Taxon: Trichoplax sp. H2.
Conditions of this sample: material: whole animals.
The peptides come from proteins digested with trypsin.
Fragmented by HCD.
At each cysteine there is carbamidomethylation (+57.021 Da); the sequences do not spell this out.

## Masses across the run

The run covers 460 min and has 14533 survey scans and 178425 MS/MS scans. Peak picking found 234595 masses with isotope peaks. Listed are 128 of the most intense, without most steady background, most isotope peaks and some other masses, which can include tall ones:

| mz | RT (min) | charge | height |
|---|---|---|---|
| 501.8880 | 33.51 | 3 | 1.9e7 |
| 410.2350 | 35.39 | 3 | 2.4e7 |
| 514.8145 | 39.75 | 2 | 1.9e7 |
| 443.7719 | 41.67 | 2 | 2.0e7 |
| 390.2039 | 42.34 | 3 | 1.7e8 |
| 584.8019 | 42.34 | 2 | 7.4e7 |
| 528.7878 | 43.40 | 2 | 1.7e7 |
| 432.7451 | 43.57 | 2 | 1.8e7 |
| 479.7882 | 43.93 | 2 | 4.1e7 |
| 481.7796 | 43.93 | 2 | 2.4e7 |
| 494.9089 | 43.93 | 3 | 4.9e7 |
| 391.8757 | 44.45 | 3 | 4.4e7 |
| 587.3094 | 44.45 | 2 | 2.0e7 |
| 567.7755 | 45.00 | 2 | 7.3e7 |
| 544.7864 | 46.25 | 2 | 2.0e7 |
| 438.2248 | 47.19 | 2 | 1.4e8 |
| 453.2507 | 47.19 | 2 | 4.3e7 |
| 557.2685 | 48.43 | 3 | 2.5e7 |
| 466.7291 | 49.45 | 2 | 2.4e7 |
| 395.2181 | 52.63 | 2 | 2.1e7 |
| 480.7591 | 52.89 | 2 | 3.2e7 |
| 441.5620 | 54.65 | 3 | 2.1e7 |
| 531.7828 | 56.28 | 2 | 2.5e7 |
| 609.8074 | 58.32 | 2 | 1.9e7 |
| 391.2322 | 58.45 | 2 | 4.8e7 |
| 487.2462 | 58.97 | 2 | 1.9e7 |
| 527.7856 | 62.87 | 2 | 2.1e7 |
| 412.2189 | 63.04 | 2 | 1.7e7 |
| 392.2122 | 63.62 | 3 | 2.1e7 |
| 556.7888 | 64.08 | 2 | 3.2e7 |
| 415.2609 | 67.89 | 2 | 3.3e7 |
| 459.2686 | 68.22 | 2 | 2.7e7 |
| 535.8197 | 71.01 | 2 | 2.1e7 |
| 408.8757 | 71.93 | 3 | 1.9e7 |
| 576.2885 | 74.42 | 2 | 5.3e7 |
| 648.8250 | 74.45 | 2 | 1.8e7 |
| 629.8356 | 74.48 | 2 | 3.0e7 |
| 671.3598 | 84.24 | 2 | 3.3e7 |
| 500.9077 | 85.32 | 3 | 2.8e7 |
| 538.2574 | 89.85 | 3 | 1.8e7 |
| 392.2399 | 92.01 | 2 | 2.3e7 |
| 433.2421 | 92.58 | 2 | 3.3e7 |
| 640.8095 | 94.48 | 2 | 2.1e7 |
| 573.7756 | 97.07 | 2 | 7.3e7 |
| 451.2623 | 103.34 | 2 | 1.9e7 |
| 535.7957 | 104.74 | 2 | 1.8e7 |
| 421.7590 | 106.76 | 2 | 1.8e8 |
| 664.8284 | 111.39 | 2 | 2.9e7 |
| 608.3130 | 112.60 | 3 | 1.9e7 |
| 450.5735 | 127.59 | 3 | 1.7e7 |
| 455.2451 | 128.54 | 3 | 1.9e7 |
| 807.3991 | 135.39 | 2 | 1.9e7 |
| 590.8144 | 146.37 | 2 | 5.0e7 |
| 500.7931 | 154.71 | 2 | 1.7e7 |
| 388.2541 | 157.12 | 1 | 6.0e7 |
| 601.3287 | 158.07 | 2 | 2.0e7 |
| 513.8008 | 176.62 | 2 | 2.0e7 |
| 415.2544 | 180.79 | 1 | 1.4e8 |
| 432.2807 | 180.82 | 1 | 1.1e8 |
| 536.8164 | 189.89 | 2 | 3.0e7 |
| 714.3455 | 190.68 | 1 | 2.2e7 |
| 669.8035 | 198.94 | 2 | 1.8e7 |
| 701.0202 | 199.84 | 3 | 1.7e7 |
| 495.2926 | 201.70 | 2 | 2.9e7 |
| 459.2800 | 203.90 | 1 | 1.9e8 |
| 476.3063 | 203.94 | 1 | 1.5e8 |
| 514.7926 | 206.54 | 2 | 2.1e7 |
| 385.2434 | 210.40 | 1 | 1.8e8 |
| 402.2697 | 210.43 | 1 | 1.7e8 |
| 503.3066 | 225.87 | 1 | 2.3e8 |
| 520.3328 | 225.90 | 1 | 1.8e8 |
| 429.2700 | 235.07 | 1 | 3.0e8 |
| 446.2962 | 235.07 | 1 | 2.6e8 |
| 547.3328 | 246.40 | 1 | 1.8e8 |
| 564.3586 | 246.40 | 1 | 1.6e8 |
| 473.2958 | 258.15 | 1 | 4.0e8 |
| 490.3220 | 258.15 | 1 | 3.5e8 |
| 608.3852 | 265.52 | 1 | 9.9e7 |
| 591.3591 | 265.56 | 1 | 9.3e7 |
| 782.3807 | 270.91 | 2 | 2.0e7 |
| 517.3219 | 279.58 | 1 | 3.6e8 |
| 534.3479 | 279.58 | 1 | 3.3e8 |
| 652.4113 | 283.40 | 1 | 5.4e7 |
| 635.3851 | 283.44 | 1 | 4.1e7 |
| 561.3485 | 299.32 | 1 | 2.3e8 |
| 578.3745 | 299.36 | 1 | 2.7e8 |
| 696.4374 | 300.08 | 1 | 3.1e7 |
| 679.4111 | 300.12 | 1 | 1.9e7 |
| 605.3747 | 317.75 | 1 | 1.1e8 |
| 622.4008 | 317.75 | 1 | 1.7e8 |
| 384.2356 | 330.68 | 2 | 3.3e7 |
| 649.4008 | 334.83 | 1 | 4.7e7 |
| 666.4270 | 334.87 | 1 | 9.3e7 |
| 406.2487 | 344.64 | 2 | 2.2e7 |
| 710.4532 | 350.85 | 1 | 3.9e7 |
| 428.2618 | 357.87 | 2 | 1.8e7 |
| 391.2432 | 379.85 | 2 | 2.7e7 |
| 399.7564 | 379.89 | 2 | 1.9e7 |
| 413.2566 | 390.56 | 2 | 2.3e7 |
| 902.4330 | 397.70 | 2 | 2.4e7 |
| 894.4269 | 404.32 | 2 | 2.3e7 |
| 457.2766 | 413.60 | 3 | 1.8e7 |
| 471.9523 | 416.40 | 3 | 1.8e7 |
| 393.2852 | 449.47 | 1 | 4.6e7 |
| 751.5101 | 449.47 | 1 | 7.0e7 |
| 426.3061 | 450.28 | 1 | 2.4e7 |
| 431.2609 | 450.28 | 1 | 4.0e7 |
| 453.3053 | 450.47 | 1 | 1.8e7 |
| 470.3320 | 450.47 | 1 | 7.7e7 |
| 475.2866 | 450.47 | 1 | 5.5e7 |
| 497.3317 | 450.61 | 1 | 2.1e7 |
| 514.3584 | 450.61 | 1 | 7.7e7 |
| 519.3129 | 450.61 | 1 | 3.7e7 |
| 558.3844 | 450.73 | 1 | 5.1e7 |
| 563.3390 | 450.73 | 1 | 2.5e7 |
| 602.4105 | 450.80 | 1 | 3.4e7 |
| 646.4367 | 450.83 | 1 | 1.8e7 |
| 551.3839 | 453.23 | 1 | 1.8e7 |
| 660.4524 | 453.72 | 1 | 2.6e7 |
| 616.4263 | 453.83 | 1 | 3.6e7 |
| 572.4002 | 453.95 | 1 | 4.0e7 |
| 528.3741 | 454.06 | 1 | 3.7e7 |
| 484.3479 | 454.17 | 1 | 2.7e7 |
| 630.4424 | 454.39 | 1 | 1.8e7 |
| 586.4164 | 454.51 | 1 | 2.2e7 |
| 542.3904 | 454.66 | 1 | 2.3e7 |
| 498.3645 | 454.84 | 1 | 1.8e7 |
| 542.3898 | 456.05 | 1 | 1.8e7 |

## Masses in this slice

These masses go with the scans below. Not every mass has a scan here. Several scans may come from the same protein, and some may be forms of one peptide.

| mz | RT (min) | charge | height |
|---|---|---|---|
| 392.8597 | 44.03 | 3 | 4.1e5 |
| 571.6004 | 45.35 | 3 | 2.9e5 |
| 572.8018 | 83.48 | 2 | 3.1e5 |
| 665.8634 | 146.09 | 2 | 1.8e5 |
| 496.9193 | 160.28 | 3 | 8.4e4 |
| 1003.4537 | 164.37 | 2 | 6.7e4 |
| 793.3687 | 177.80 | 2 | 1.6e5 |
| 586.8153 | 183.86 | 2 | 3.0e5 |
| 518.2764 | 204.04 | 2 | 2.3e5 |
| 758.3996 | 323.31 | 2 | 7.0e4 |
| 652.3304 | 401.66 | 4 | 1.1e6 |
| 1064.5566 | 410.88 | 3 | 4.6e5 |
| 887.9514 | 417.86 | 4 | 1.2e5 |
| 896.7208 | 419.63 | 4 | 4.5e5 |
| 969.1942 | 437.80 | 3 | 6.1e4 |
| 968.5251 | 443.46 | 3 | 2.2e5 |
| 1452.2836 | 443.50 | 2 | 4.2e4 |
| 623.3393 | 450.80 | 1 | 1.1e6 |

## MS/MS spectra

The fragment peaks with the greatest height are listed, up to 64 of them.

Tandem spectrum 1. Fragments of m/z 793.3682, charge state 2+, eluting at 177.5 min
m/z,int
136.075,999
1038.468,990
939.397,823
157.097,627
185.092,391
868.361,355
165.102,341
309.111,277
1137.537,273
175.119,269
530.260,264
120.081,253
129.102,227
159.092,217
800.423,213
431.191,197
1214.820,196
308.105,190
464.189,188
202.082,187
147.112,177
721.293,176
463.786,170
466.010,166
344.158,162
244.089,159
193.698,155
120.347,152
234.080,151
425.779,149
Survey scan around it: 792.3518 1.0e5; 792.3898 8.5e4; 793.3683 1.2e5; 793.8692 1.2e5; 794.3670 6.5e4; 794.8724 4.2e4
Best match: SPYTVVAFQECER, 99%
Protein: AAA+ ATPase domain-containing protein (TRIADDRAFT_20411, B3RPT9, Trichoplax adhaerens)
Assignments:
m/z 120.081: immonium F
m/z 136.075: immonium Y
m/z 157.097: a2
m/z 175.119: y1
m/z 185.092: b2
m/z 431.191: b4-H2O
m/z 464.189: y3
m/z 530.260: b5-H2O
m/z 721.293: y5
m/z 868.361: y6
m/z 939.397: y7
m/z 1038.468: y8
m/z 1137.537: y9

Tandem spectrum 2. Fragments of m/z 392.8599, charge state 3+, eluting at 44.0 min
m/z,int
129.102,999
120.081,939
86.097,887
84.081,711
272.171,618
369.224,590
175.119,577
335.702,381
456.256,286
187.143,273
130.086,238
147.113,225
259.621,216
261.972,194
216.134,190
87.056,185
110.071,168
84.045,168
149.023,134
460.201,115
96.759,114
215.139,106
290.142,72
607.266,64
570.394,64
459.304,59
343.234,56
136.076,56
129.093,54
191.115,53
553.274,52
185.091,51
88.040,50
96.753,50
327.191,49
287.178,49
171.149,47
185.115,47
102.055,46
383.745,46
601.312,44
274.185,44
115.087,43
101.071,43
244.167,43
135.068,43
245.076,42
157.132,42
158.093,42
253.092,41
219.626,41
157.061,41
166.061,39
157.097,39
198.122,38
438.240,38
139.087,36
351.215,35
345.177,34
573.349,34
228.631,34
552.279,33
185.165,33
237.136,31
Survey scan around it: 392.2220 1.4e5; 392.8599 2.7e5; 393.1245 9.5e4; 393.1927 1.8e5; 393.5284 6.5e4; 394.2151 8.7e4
Best match: SKEDFNSPPR, 99%
Protein: AAA+ ATPase domain-containing protein (TRIADDRAFT_20411, B3RPT9, Trichoplax adhaerens)
Assignments:
m/z 84.045: immonium E-H2O
m/z 84.081: immonium K-NH3
m/z 87.056: immonium N
m/z 88.040: immonium D
m/z 102.055: immonium E
m/z 120.081: immonium F
m/z 158.093: y1-NH3
m/z 175.119: y1
m/z 185.115: y3^2+
m/z 198.122: b2-H2O
m/z 216.134: b2
m/z 219.626: y4-H2O^2+
m/z 228.631: y4^2+
m/z 272.171: y2
m/z 345.177: b3
m/z 351.215: y3-H2O
m/z 369.224: y3
m/z 456.256: y4
m/z 460.201: b4
m/z 553.274: y5-NH3
m/z 607.266: b5

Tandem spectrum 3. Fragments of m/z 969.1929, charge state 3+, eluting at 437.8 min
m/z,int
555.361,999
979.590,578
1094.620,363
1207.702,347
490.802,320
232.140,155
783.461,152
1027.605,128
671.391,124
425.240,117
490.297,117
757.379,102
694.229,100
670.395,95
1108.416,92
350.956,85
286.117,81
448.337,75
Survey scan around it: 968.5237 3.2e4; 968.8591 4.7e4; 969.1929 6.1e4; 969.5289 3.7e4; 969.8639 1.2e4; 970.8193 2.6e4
Best match: AVSN(deam)GDIVLIENLDEIIDPVLDPLLGR via the M+2 peak, 85%
Protein: AAA+ ATPase domain-containing protein (TRIADDRAFT_20411, B3RPT9, Trichoplax adhaerens)
Assignments:
m/z 232.140: y2
m/z 425.240: internal-IDPV
m/z 490.297: y9^2+
m/z 490.802: y9^2+ iso1
m/z 555.361: y5
m/z 670.395: y6
m/z 757.379: b8
m/z 783.461: y7
m/z 979.590: y9
m/z 1094.620: y10
m/z 1207.702: y11

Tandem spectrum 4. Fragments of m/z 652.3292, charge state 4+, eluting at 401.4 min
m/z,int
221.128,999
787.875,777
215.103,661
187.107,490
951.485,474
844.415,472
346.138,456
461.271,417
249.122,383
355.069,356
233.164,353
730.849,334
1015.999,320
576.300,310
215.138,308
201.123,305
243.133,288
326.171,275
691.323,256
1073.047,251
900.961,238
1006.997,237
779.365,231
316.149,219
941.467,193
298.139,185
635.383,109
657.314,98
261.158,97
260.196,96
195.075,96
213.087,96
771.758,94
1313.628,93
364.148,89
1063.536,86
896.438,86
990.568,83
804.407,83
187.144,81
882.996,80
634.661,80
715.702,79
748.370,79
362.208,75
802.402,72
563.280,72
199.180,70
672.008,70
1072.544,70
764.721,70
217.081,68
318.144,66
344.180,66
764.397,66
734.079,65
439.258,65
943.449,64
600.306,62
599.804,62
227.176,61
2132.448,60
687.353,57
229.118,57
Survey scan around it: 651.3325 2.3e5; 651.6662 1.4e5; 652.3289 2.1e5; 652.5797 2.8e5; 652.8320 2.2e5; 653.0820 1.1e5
Best match: VDTFLETLINFDKEHIDDSNLK, 99%
Protein: AAA+ ATPase domain-containing protein (TRIADDRAFT_20411, B3RPT9, Trichoplax adhaerens)
Assignments:
m/z 187.107: a2
m/z 187.144: internal-TL-CO
m/z 199.180: internal-LI-CO
m/z 201.123: internal-ID-CO
m/z 215.103: b2
m/z 215.138: internal-TL
m/z 217.081: internal-DT
m/z 221.128: internal-TF-CO
m/z 227.176: internal-LI
m/z 229.118: internal-ID
m/z 233.164: internal-FL-CO
m/z 243.133: internal-LE
m/z 249.122: internal-TF
m/z 260.196: y2
m/z 261.158: internal-FL
m/z 298.139: b3-H2O
m/z 316.149: b3
m/z 326.171: internal-LET-H2O
m/z 344.180: internal-LET
m/z 346.138: internal-DTF-H2O
m/z 362.208: internal-TFL
m/z 364.148: internal-DTF
m/z 461.271: y4
m/z 563.280: y14^3+
m/z 576.300: b5
m/z 599.804: y10^2+
m/z 600.306: y10^2+ iso1
m/z 634.661: y16^3+
m/z 657.314: y11^2+
m/z 691.323: y6
m/z 730.849: y12^2+
m/z 764.397: y19^3+
m/z 779.365: y13-NH3^2+
m/z 787.875: y13^2+
m/z 804.407: y7
m/z 844.415: y14^2+
m/z 900.961: y15^2+
m/z 941.467: y8
m/z 951.485: y16^2+
m/z 1006.997: b17-H2O^2+
m/z 1015.999: b17^2+
m/z 1063.536: y18-H2O^2+
m/z 1072.544: y18^2+
m/z 1313.628: y11

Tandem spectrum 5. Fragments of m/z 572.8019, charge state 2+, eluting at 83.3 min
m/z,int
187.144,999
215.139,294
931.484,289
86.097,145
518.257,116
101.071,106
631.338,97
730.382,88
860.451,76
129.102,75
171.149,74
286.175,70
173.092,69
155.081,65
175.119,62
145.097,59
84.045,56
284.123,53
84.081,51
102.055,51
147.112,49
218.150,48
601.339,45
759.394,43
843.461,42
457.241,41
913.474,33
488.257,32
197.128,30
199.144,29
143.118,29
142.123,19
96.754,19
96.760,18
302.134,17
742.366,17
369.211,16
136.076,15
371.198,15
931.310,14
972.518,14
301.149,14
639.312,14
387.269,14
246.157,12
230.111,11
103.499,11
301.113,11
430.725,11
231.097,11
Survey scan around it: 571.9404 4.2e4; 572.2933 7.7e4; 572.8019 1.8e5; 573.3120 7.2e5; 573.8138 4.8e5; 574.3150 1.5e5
Best match: ATEIEINQAR, 99%
Protein: AAA+ ATPase domain-containing protein (TRIADDRAFT_20411, B3RPT9, Trichoplax adhaerens)
Assignments:
m/z 84.045: immonium E-H2O
m/z 86.097: immonium L/I
m/z 101.071: immonium Q
m/z 102.055: immonium E
m/z 145.097: a2
m/z 155.081: b2-H2O
m/z 173.092: b2
m/z 175.119: y1
m/z 246.157: y2
m/z 284.123: b3-H2O
m/z 302.134: b3
m/z 488.257: y4
m/z 601.339: y5
m/z 730.382: y6
m/z 843.461: y7
m/z 972.518: y8
Likely interfering peptide: TIATQIGNEAK, charge 2, m/z 573.31; its peaks: y1 147.112, b2 215.139, y2 218.150, b3 286.175, y5 518.257, y6 631.338, y7 759.394, y8 860.451, y9 931.484

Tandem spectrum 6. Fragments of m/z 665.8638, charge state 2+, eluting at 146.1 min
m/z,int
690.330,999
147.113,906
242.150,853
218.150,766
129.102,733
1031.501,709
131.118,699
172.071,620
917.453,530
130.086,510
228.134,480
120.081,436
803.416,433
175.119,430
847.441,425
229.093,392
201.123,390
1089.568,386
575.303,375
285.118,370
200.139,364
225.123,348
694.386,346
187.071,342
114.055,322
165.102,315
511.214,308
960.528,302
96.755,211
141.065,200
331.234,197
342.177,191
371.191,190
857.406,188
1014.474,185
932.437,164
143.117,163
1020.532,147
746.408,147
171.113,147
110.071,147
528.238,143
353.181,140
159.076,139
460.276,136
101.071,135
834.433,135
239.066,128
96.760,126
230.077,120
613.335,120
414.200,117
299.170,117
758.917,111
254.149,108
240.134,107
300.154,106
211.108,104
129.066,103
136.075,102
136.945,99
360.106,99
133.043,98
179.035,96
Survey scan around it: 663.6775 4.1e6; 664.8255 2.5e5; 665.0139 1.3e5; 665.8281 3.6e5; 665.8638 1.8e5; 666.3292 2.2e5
Best match: LQELTGENLSVK, 90%
Protein: MRG-binding protein (TRIADDRAFT_59360, B3S4V5, Trichoplax adhaerens)
Assignments:
m/z 101.071: immonium Q
m/z 129.102: y1-H2O
m/z 130.086: y1-NH3
m/z 147.113: y1
m/z 225.123: b2-NH3
m/z 242.150: b2
m/z 353.181: b3-H2O
m/z 371.191: b3
m/z 746.408: y7
m/z 847.441: y8
m/z 960.528: y9
m/z 1089.568: y10
Likely interfering peptide: ADINNIDDEIAK, charge 2, m/z 665.83; its peaks: b2 187.071, y2 218.150, b3 300.154, y3 331.234, b4 414.200, y4 460.276, b5 528.238, y5 575.303, y6 690.330, y7 803.416, y8 917.453, y9 1031.501

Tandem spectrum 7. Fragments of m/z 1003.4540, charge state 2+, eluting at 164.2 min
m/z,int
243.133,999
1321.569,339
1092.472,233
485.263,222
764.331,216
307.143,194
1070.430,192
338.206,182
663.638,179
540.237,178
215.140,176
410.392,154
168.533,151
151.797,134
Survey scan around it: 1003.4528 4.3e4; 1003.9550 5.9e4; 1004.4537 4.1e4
Best match: ELLEAETQAQENDLDCK, 90%
Protein: [2Fe-2S]-binding domain-containing protein (TRIADDRAFT_57141, B3S0R0, Trichoplax adhaerens)
Assignments:
m/z 215.140: a2
m/z 243.133: b2
m/z 307.143: y2
m/z 338.206: b3-H2O
m/z 485.263: b4
m/z 764.331: y6
m/z 1092.472: y9
m/z 1321.569: y11

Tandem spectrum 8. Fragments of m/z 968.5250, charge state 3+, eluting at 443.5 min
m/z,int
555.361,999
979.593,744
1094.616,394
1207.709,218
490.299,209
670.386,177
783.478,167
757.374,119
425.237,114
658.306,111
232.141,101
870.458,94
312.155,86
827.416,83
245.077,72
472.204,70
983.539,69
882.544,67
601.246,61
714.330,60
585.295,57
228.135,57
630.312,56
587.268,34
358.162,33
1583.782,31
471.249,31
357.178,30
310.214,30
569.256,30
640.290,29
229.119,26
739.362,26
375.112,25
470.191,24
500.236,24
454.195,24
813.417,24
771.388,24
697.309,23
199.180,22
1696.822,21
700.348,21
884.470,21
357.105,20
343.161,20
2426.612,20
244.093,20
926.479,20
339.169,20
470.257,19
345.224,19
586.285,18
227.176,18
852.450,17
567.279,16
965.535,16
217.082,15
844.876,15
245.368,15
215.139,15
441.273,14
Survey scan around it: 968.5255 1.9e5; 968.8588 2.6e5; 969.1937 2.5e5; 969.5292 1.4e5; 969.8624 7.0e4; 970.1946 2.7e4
Best match: AVSN(deam)GDIVLIENLDEIIDPVLDPLLGR, 85%
Protein: AAA+ ATPase domain-containing protein (TRIADDRAFT_20411, B3RPT9, Trichoplax adhaerens)
Assignments:
m/z 199.180: internal-LI-CO
m/z 217.082: internal-DE-CO
m/z 227.176: internal-LI
m/z 228.135: internal-NL
m/z 229.119: internal-DI
m/z 232.141: y2
m/z 244.093: internal-EN
m/z 245.077: internal-DE
m/z 310.214: internal-PVL
m/z 312.155: internal-DPV
m/z 339.169: internal-IEN-H2O
m/z 343.161: internal-NLD
m/z 345.224: y3
m/z 357.178: internal-IEN
m/z 358.162: internal-LDE
m/z 375.112: internal-SN(deam)GD
m/z 425.237: internal-IDPV
m/z 441.273: internal-DIVL
m/z 472.204: internal-ENLD
m/z 490.299: y9^2+
m/z 555.361: y5
m/z 630.312: a7
m/z 640.290: b7-H2O
m/z 658.306: b7
m/z 670.386: y6
m/z 739.362: b8-H2O
m/z 757.374: b8
m/z 783.478: y7
m/z 852.450: b9-H2O
m/z 870.458: b9
m/z 882.544: y8
m/z 965.535: b10-H2O
m/z 979.593: y9
m/z 983.539: b10
m/z 1094.616: y10
m/z 1207.709: y11
m/z 1583.782: b15

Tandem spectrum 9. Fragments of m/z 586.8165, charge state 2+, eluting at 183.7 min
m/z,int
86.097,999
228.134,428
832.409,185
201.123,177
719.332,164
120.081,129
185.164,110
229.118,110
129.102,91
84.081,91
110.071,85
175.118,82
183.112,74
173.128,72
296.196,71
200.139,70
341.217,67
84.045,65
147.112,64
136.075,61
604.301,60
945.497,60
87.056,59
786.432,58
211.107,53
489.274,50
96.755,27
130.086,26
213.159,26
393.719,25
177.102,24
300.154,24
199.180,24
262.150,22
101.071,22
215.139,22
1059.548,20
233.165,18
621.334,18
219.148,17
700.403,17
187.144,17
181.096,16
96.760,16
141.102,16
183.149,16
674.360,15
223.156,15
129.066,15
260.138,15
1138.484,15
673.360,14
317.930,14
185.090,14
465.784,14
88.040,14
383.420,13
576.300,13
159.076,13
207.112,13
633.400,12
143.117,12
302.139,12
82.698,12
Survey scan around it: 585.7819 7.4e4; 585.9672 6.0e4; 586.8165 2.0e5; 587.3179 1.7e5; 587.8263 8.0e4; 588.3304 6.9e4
Best match: INILDDNLSR, 99%
Protein: AAA+ ATPase domain-containing protein (TRIADDRAFT_20411, B3RPT9, Trichoplax adhaerens)
Assignments:
m/z 86.097: immonium L/I
m/z 87.056: immonium N
m/z 88.040: immonium D
m/z 173.128: internal-LS-CO
m/z 175.118: y1
m/z 183.112: internal-LS-H2O
m/z 200.139: a2
m/z 201.123: internal-LS
m/z 211.107: b2-NH3
m/z 228.134: b2
m/z 229.118: internal-LD
m/z 262.150: y2
m/z 341.217: b3
m/z 489.274: y4
m/z 604.301: y5
m/z 719.332: y6
m/z 832.409: y7
m/z 945.497: y8
m/z 1059.548: y9

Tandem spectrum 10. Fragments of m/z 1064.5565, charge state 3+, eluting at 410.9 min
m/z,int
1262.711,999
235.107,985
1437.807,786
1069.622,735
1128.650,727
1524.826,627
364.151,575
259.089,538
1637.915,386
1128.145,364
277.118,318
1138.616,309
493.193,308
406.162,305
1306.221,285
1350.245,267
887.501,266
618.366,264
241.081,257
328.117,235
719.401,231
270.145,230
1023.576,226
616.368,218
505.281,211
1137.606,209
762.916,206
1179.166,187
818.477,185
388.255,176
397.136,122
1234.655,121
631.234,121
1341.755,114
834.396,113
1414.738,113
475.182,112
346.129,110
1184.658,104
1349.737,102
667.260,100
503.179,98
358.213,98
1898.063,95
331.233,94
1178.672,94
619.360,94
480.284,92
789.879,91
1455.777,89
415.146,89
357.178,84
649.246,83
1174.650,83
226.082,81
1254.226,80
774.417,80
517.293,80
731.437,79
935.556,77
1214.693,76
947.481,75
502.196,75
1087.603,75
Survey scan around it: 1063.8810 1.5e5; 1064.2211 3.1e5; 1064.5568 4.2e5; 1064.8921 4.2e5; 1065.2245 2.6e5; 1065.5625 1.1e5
Best match: SFEESSPATPIFFILSPGVDPLKDVEALGK via the M+1 peak, 99%
Protein: AAA+ ATPase domain-containing protein (TRIADDRAFT_20411, B3RPT9, Trichoplax adhaerens)
Assignments:
m/z 235.107: b2
m/z 270.145: internal-PAT
m/z 277.118: internal-FE
m/z 357.178: internal-SPAT
m/z 358.213: internal-PIF
m/z 364.151: b3
m/z 388.255: y4
m/z 406.162: internal-FEE
m/z 475.182: b4-H2O
m/z 480.284: internal-PATPI
m/z 493.193: b4
m/z 505.281: internal-PIFF
m/z 517.293: y5
m/z 616.368: y6
m/z 618.366: internal-PIFFI
m/z 649.246: b6-H2O
m/z 667.260: b6
m/z 719.401: y14^2+
m/z 762.916: y15^2+
m/z 1069.622: y10
m/z 1128.145: y21^2+
m/z 1128.650: y21^2+ iso1
m/z 1178.672: y22^2+
m/z 1179.166: y22^2+ iso1
m/z 1184.658: y11
m/z 1262.711: y24^2+
m/z 1306.221: y25^2+
m/z 1349.737: y26^2+
m/z 1350.245: y26^2+ iso1
m/z 1437.807: y14
m/z 1524.826: y15
m/z 1637.915: y16
m/z 1898.063: y18

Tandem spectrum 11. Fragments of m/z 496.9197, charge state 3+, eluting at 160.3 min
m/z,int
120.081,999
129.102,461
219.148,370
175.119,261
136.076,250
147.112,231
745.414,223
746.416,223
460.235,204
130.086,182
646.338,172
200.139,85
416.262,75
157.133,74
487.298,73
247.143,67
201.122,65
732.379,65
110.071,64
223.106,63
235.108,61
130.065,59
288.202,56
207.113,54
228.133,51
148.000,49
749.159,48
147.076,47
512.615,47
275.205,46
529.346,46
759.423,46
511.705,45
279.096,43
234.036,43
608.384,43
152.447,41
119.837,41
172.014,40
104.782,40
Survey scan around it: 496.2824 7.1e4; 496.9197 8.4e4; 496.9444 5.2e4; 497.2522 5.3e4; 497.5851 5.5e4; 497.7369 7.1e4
Best match: none found

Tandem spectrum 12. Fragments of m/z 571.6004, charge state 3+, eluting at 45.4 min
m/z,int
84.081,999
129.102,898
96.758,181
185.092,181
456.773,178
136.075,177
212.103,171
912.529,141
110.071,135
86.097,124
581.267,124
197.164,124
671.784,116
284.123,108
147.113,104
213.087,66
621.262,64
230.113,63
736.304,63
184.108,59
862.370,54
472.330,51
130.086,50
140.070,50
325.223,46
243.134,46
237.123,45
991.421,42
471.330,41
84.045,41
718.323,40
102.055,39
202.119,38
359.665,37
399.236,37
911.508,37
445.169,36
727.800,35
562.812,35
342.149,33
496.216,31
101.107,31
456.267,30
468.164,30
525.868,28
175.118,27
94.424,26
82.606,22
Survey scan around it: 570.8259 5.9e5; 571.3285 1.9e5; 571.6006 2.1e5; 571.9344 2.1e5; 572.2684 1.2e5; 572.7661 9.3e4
Best match: KIETYSEGSHENYR, 99%
Protein: AAA+ ATPase domain-containing protein (TRIADDRAFT_20411, B3RPT9, Trichoplax adhaerens)
Assignments:
m/z 84.045: immonium E-H2O
m/z 84.081: immonium K-NH3
m/z 86.097: immonium L/I
m/z 101.107: a1
m/z 102.055: immonium E
m/z 110.071: immonium H
m/z 136.075: immonium Y
m/z 175.118: y1
m/z 359.665: y5^2+
m/z 496.216: y8^2+
m/z 581.267: y4
m/z 621.262: y10^2+
m/z 671.784: y11^2+
m/z 718.323: y5
m/z 727.800: y12-NH3^2+
m/z 736.304: y12^2+
m/z 862.370: y7
m/z 991.421: y8

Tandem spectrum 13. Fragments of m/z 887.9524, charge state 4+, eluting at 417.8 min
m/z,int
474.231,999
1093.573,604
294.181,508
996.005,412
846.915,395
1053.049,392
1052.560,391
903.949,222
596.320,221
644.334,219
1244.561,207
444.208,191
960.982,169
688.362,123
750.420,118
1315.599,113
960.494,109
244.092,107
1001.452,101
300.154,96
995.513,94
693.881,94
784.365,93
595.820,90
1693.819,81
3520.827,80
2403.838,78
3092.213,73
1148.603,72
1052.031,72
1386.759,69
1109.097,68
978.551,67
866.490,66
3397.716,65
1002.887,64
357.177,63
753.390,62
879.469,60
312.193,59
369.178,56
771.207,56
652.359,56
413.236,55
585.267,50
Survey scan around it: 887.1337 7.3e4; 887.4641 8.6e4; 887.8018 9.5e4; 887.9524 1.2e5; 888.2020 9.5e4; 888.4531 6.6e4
Best match: VPIPITEDLDPLTLLTDDATVAGWNNEGLPSDR via the M+1 peak, 90%
Protein: AAA+ ATPase domain-containing protein (TRIADDRAFT_20411, B3RPT9, Trichoplax adhaerens)
Assignments:
m/z 294.181: internal-PIT-H2O
m/z 300.154: internal-EGL
m/z 312.193: internal-PIT
m/z 444.208: y8^2+
m/z 474.231: y4
m/z 585.267: y10-H2O^2+
m/z 644.334: y6
m/z 978.551: b9
m/z 1001.452: y9
m/z 1093.573: b10
m/z 1244.561: y11
m/z 1315.599: y12
m/z 1386.759: b13-H2O

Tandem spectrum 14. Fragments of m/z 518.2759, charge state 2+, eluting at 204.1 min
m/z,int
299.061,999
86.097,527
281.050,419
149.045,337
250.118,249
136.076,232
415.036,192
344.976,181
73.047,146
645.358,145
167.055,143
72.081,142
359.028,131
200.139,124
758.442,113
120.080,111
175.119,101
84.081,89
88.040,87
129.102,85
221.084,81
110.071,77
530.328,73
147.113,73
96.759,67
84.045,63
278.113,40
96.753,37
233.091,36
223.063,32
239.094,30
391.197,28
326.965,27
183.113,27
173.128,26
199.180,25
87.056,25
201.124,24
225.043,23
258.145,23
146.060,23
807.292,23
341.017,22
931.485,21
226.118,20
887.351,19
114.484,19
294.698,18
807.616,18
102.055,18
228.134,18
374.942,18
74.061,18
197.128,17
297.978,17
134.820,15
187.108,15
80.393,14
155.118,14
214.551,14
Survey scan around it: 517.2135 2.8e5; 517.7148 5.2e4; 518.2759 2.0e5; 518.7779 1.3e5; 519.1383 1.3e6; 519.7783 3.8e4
Best match: NYLDIIER, 90%
Protein: AAA+ ATPase domain-containing protein (TRIADDRAFT_20411, B3RPT9, Trichoplax adhaerens)
Assignments:
m/z 84.045: immonium E-H2O
m/z 86.097: immonium L/I
m/z 87.056: a1
m/z 88.040: immonium D
m/z 102.055: immonium E
m/z 136.076: immonium Y
m/z 175.119: y1
m/z 250.118: a2
m/z 278.113: b2
m/z 391.197: b3
m/z 530.328: y4
m/z 645.358: y5
m/z 758.442: y6

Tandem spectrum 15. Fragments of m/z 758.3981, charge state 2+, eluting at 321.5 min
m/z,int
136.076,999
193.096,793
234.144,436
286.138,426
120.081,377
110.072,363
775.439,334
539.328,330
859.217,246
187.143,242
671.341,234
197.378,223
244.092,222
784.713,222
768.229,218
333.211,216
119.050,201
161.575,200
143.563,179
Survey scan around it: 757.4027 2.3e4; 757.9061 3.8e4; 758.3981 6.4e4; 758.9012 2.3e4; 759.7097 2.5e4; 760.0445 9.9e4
Best match: DGLEDQLLAEVVSK, 60%
Protein: AAA+ ATPase domain-containing protein (TRIADDRAFT_20411, B3RPT9, Trichoplax adhaerens), if the peptide is right
Assignments:
m/z 234.144: y2
m/z 286.138: b3
m/z 333.211: y3

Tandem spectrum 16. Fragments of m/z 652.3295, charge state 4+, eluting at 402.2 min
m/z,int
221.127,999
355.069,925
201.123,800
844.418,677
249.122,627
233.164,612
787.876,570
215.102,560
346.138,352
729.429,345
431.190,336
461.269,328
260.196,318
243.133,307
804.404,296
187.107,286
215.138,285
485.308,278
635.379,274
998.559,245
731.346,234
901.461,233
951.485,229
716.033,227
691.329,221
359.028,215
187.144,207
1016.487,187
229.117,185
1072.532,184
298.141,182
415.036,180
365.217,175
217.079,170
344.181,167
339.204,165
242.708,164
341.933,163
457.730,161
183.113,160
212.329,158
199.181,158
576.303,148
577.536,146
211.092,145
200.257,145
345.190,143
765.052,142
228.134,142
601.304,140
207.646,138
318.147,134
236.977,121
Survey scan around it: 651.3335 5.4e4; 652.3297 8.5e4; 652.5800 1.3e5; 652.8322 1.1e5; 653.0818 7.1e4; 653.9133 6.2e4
The same precursor as scan 4. Recurring here: scan 4's y2, y4, y6, y7, y13^2+, y14^2+, y16^2+ and y18^2+.
Best match: VDTFLETLINFDKEHIDDSNLK, 90%
Protein: AAA+ ATPase domain-containing protein (TRIADDRAFT_20411, B3RPT9, Trichoplax adhaerens)
Assignments:
m/z 187.107: a2
m/z 215.102: b2
m/z 260.196: y2
m/z 298.141: b3-H2O
m/z 344.181: internal-LET
m/z 461.269: y4
m/z 576.303: b5
m/z 691.329: y6
m/z 787.876: y13^2+
m/z 804.404: y7
m/z 844.418: y14^2+
m/z 901.461: b8-H2O
m/z 951.485: y16^2+
m/z 1072.532: y18^2+

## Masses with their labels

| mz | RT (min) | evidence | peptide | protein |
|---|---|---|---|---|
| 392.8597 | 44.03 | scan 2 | SKEDFNSPPR | AAA+ ATPase domain-containing protein (B3RPT9) |
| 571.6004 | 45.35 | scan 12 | KIETYSEGSHENYR | AAA+ ATPase domain-containing protein (B3RPT9) |
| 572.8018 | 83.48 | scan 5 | ATEIEINQAR | AAA+ ATPase domain-containing protein (B3RPT9) |
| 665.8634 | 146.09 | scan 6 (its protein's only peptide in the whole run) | LQELTGENLSVK | MRG-binding protein (B3S4V5) (rests on one peptide) |
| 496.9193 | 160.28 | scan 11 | unassigned | - |
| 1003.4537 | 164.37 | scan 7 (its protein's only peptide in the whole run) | ELLEAETQAQENDLDCK | [2Fe-2S]-binding domain-containing protein (B3S0R0) (rests on one peptide) |
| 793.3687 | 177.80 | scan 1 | SPYTVVAFQECER | AAA+ ATPase domain-containing protein (B3RPT9) |
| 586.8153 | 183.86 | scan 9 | INILDDNLSR | AAA+ ATPase domain-containing protein (B3RPT9) |
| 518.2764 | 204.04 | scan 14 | NYLDIIER | AAA+ ATPase domain-containing protein (B3RPT9) |
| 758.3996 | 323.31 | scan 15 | DGLEDQLLAEVVSK (uncertain) | AAA+ ATPase domain-containing protein (B3RPT9), if the peptide is right |
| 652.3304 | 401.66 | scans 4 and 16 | VDTFLETLINFDKEHIDDSNLK | AAA+ ATPase domain-containing protein (B3RPT9) |
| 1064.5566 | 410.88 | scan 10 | SFEESSPATPIFFILSPGVDPLKDVEALGK via the M+1 peak | AAA+ ATPase domain-containing protein (B3RPT9) |
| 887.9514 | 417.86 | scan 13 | VPIPITEDLDPLTLLTDDATVAGWNNEGLPSDR via the M+1 peak | AAA+ ATPase domain-containing protein (B3RPT9) |
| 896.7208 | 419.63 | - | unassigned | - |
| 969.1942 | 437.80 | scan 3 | AVSN(deam)GDIVLIENLDEIIDPVLDPLLGR via the M+2 peak | AAA+ ATPase domain-containing protein (B3RPT9) |
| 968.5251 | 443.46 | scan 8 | AVSN(deam)GDIVLIENLDEIIDPVLDPLLGR | AAA+ ATPase domain-containing protein (B3RPT9) |
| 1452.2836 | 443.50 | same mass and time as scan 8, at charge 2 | AVSN(deam)GDIVLIENLDEIIDPVLDPLLGR | AAA+ ATPase domain-containing protein (B3RPT9) |
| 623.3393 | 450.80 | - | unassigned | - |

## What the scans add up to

- Scans 1, 2, 3, 4, 5, 8, 9, 10, 12, 13, 14 and 16: 10 peptides of AAA+ ATPase domain-containing protein (TRIADDRAFT_20411, B3RPT9, Trichoplax adhaerens). These scans cover residues 3196-3217, 3288-3297, 3393-3425, 3471-3505, 3641-3650, 3867-3896, 3952-3965, 4227-4239 and 4362-4371 of its 4464 residues. Scan 15 may belong here too.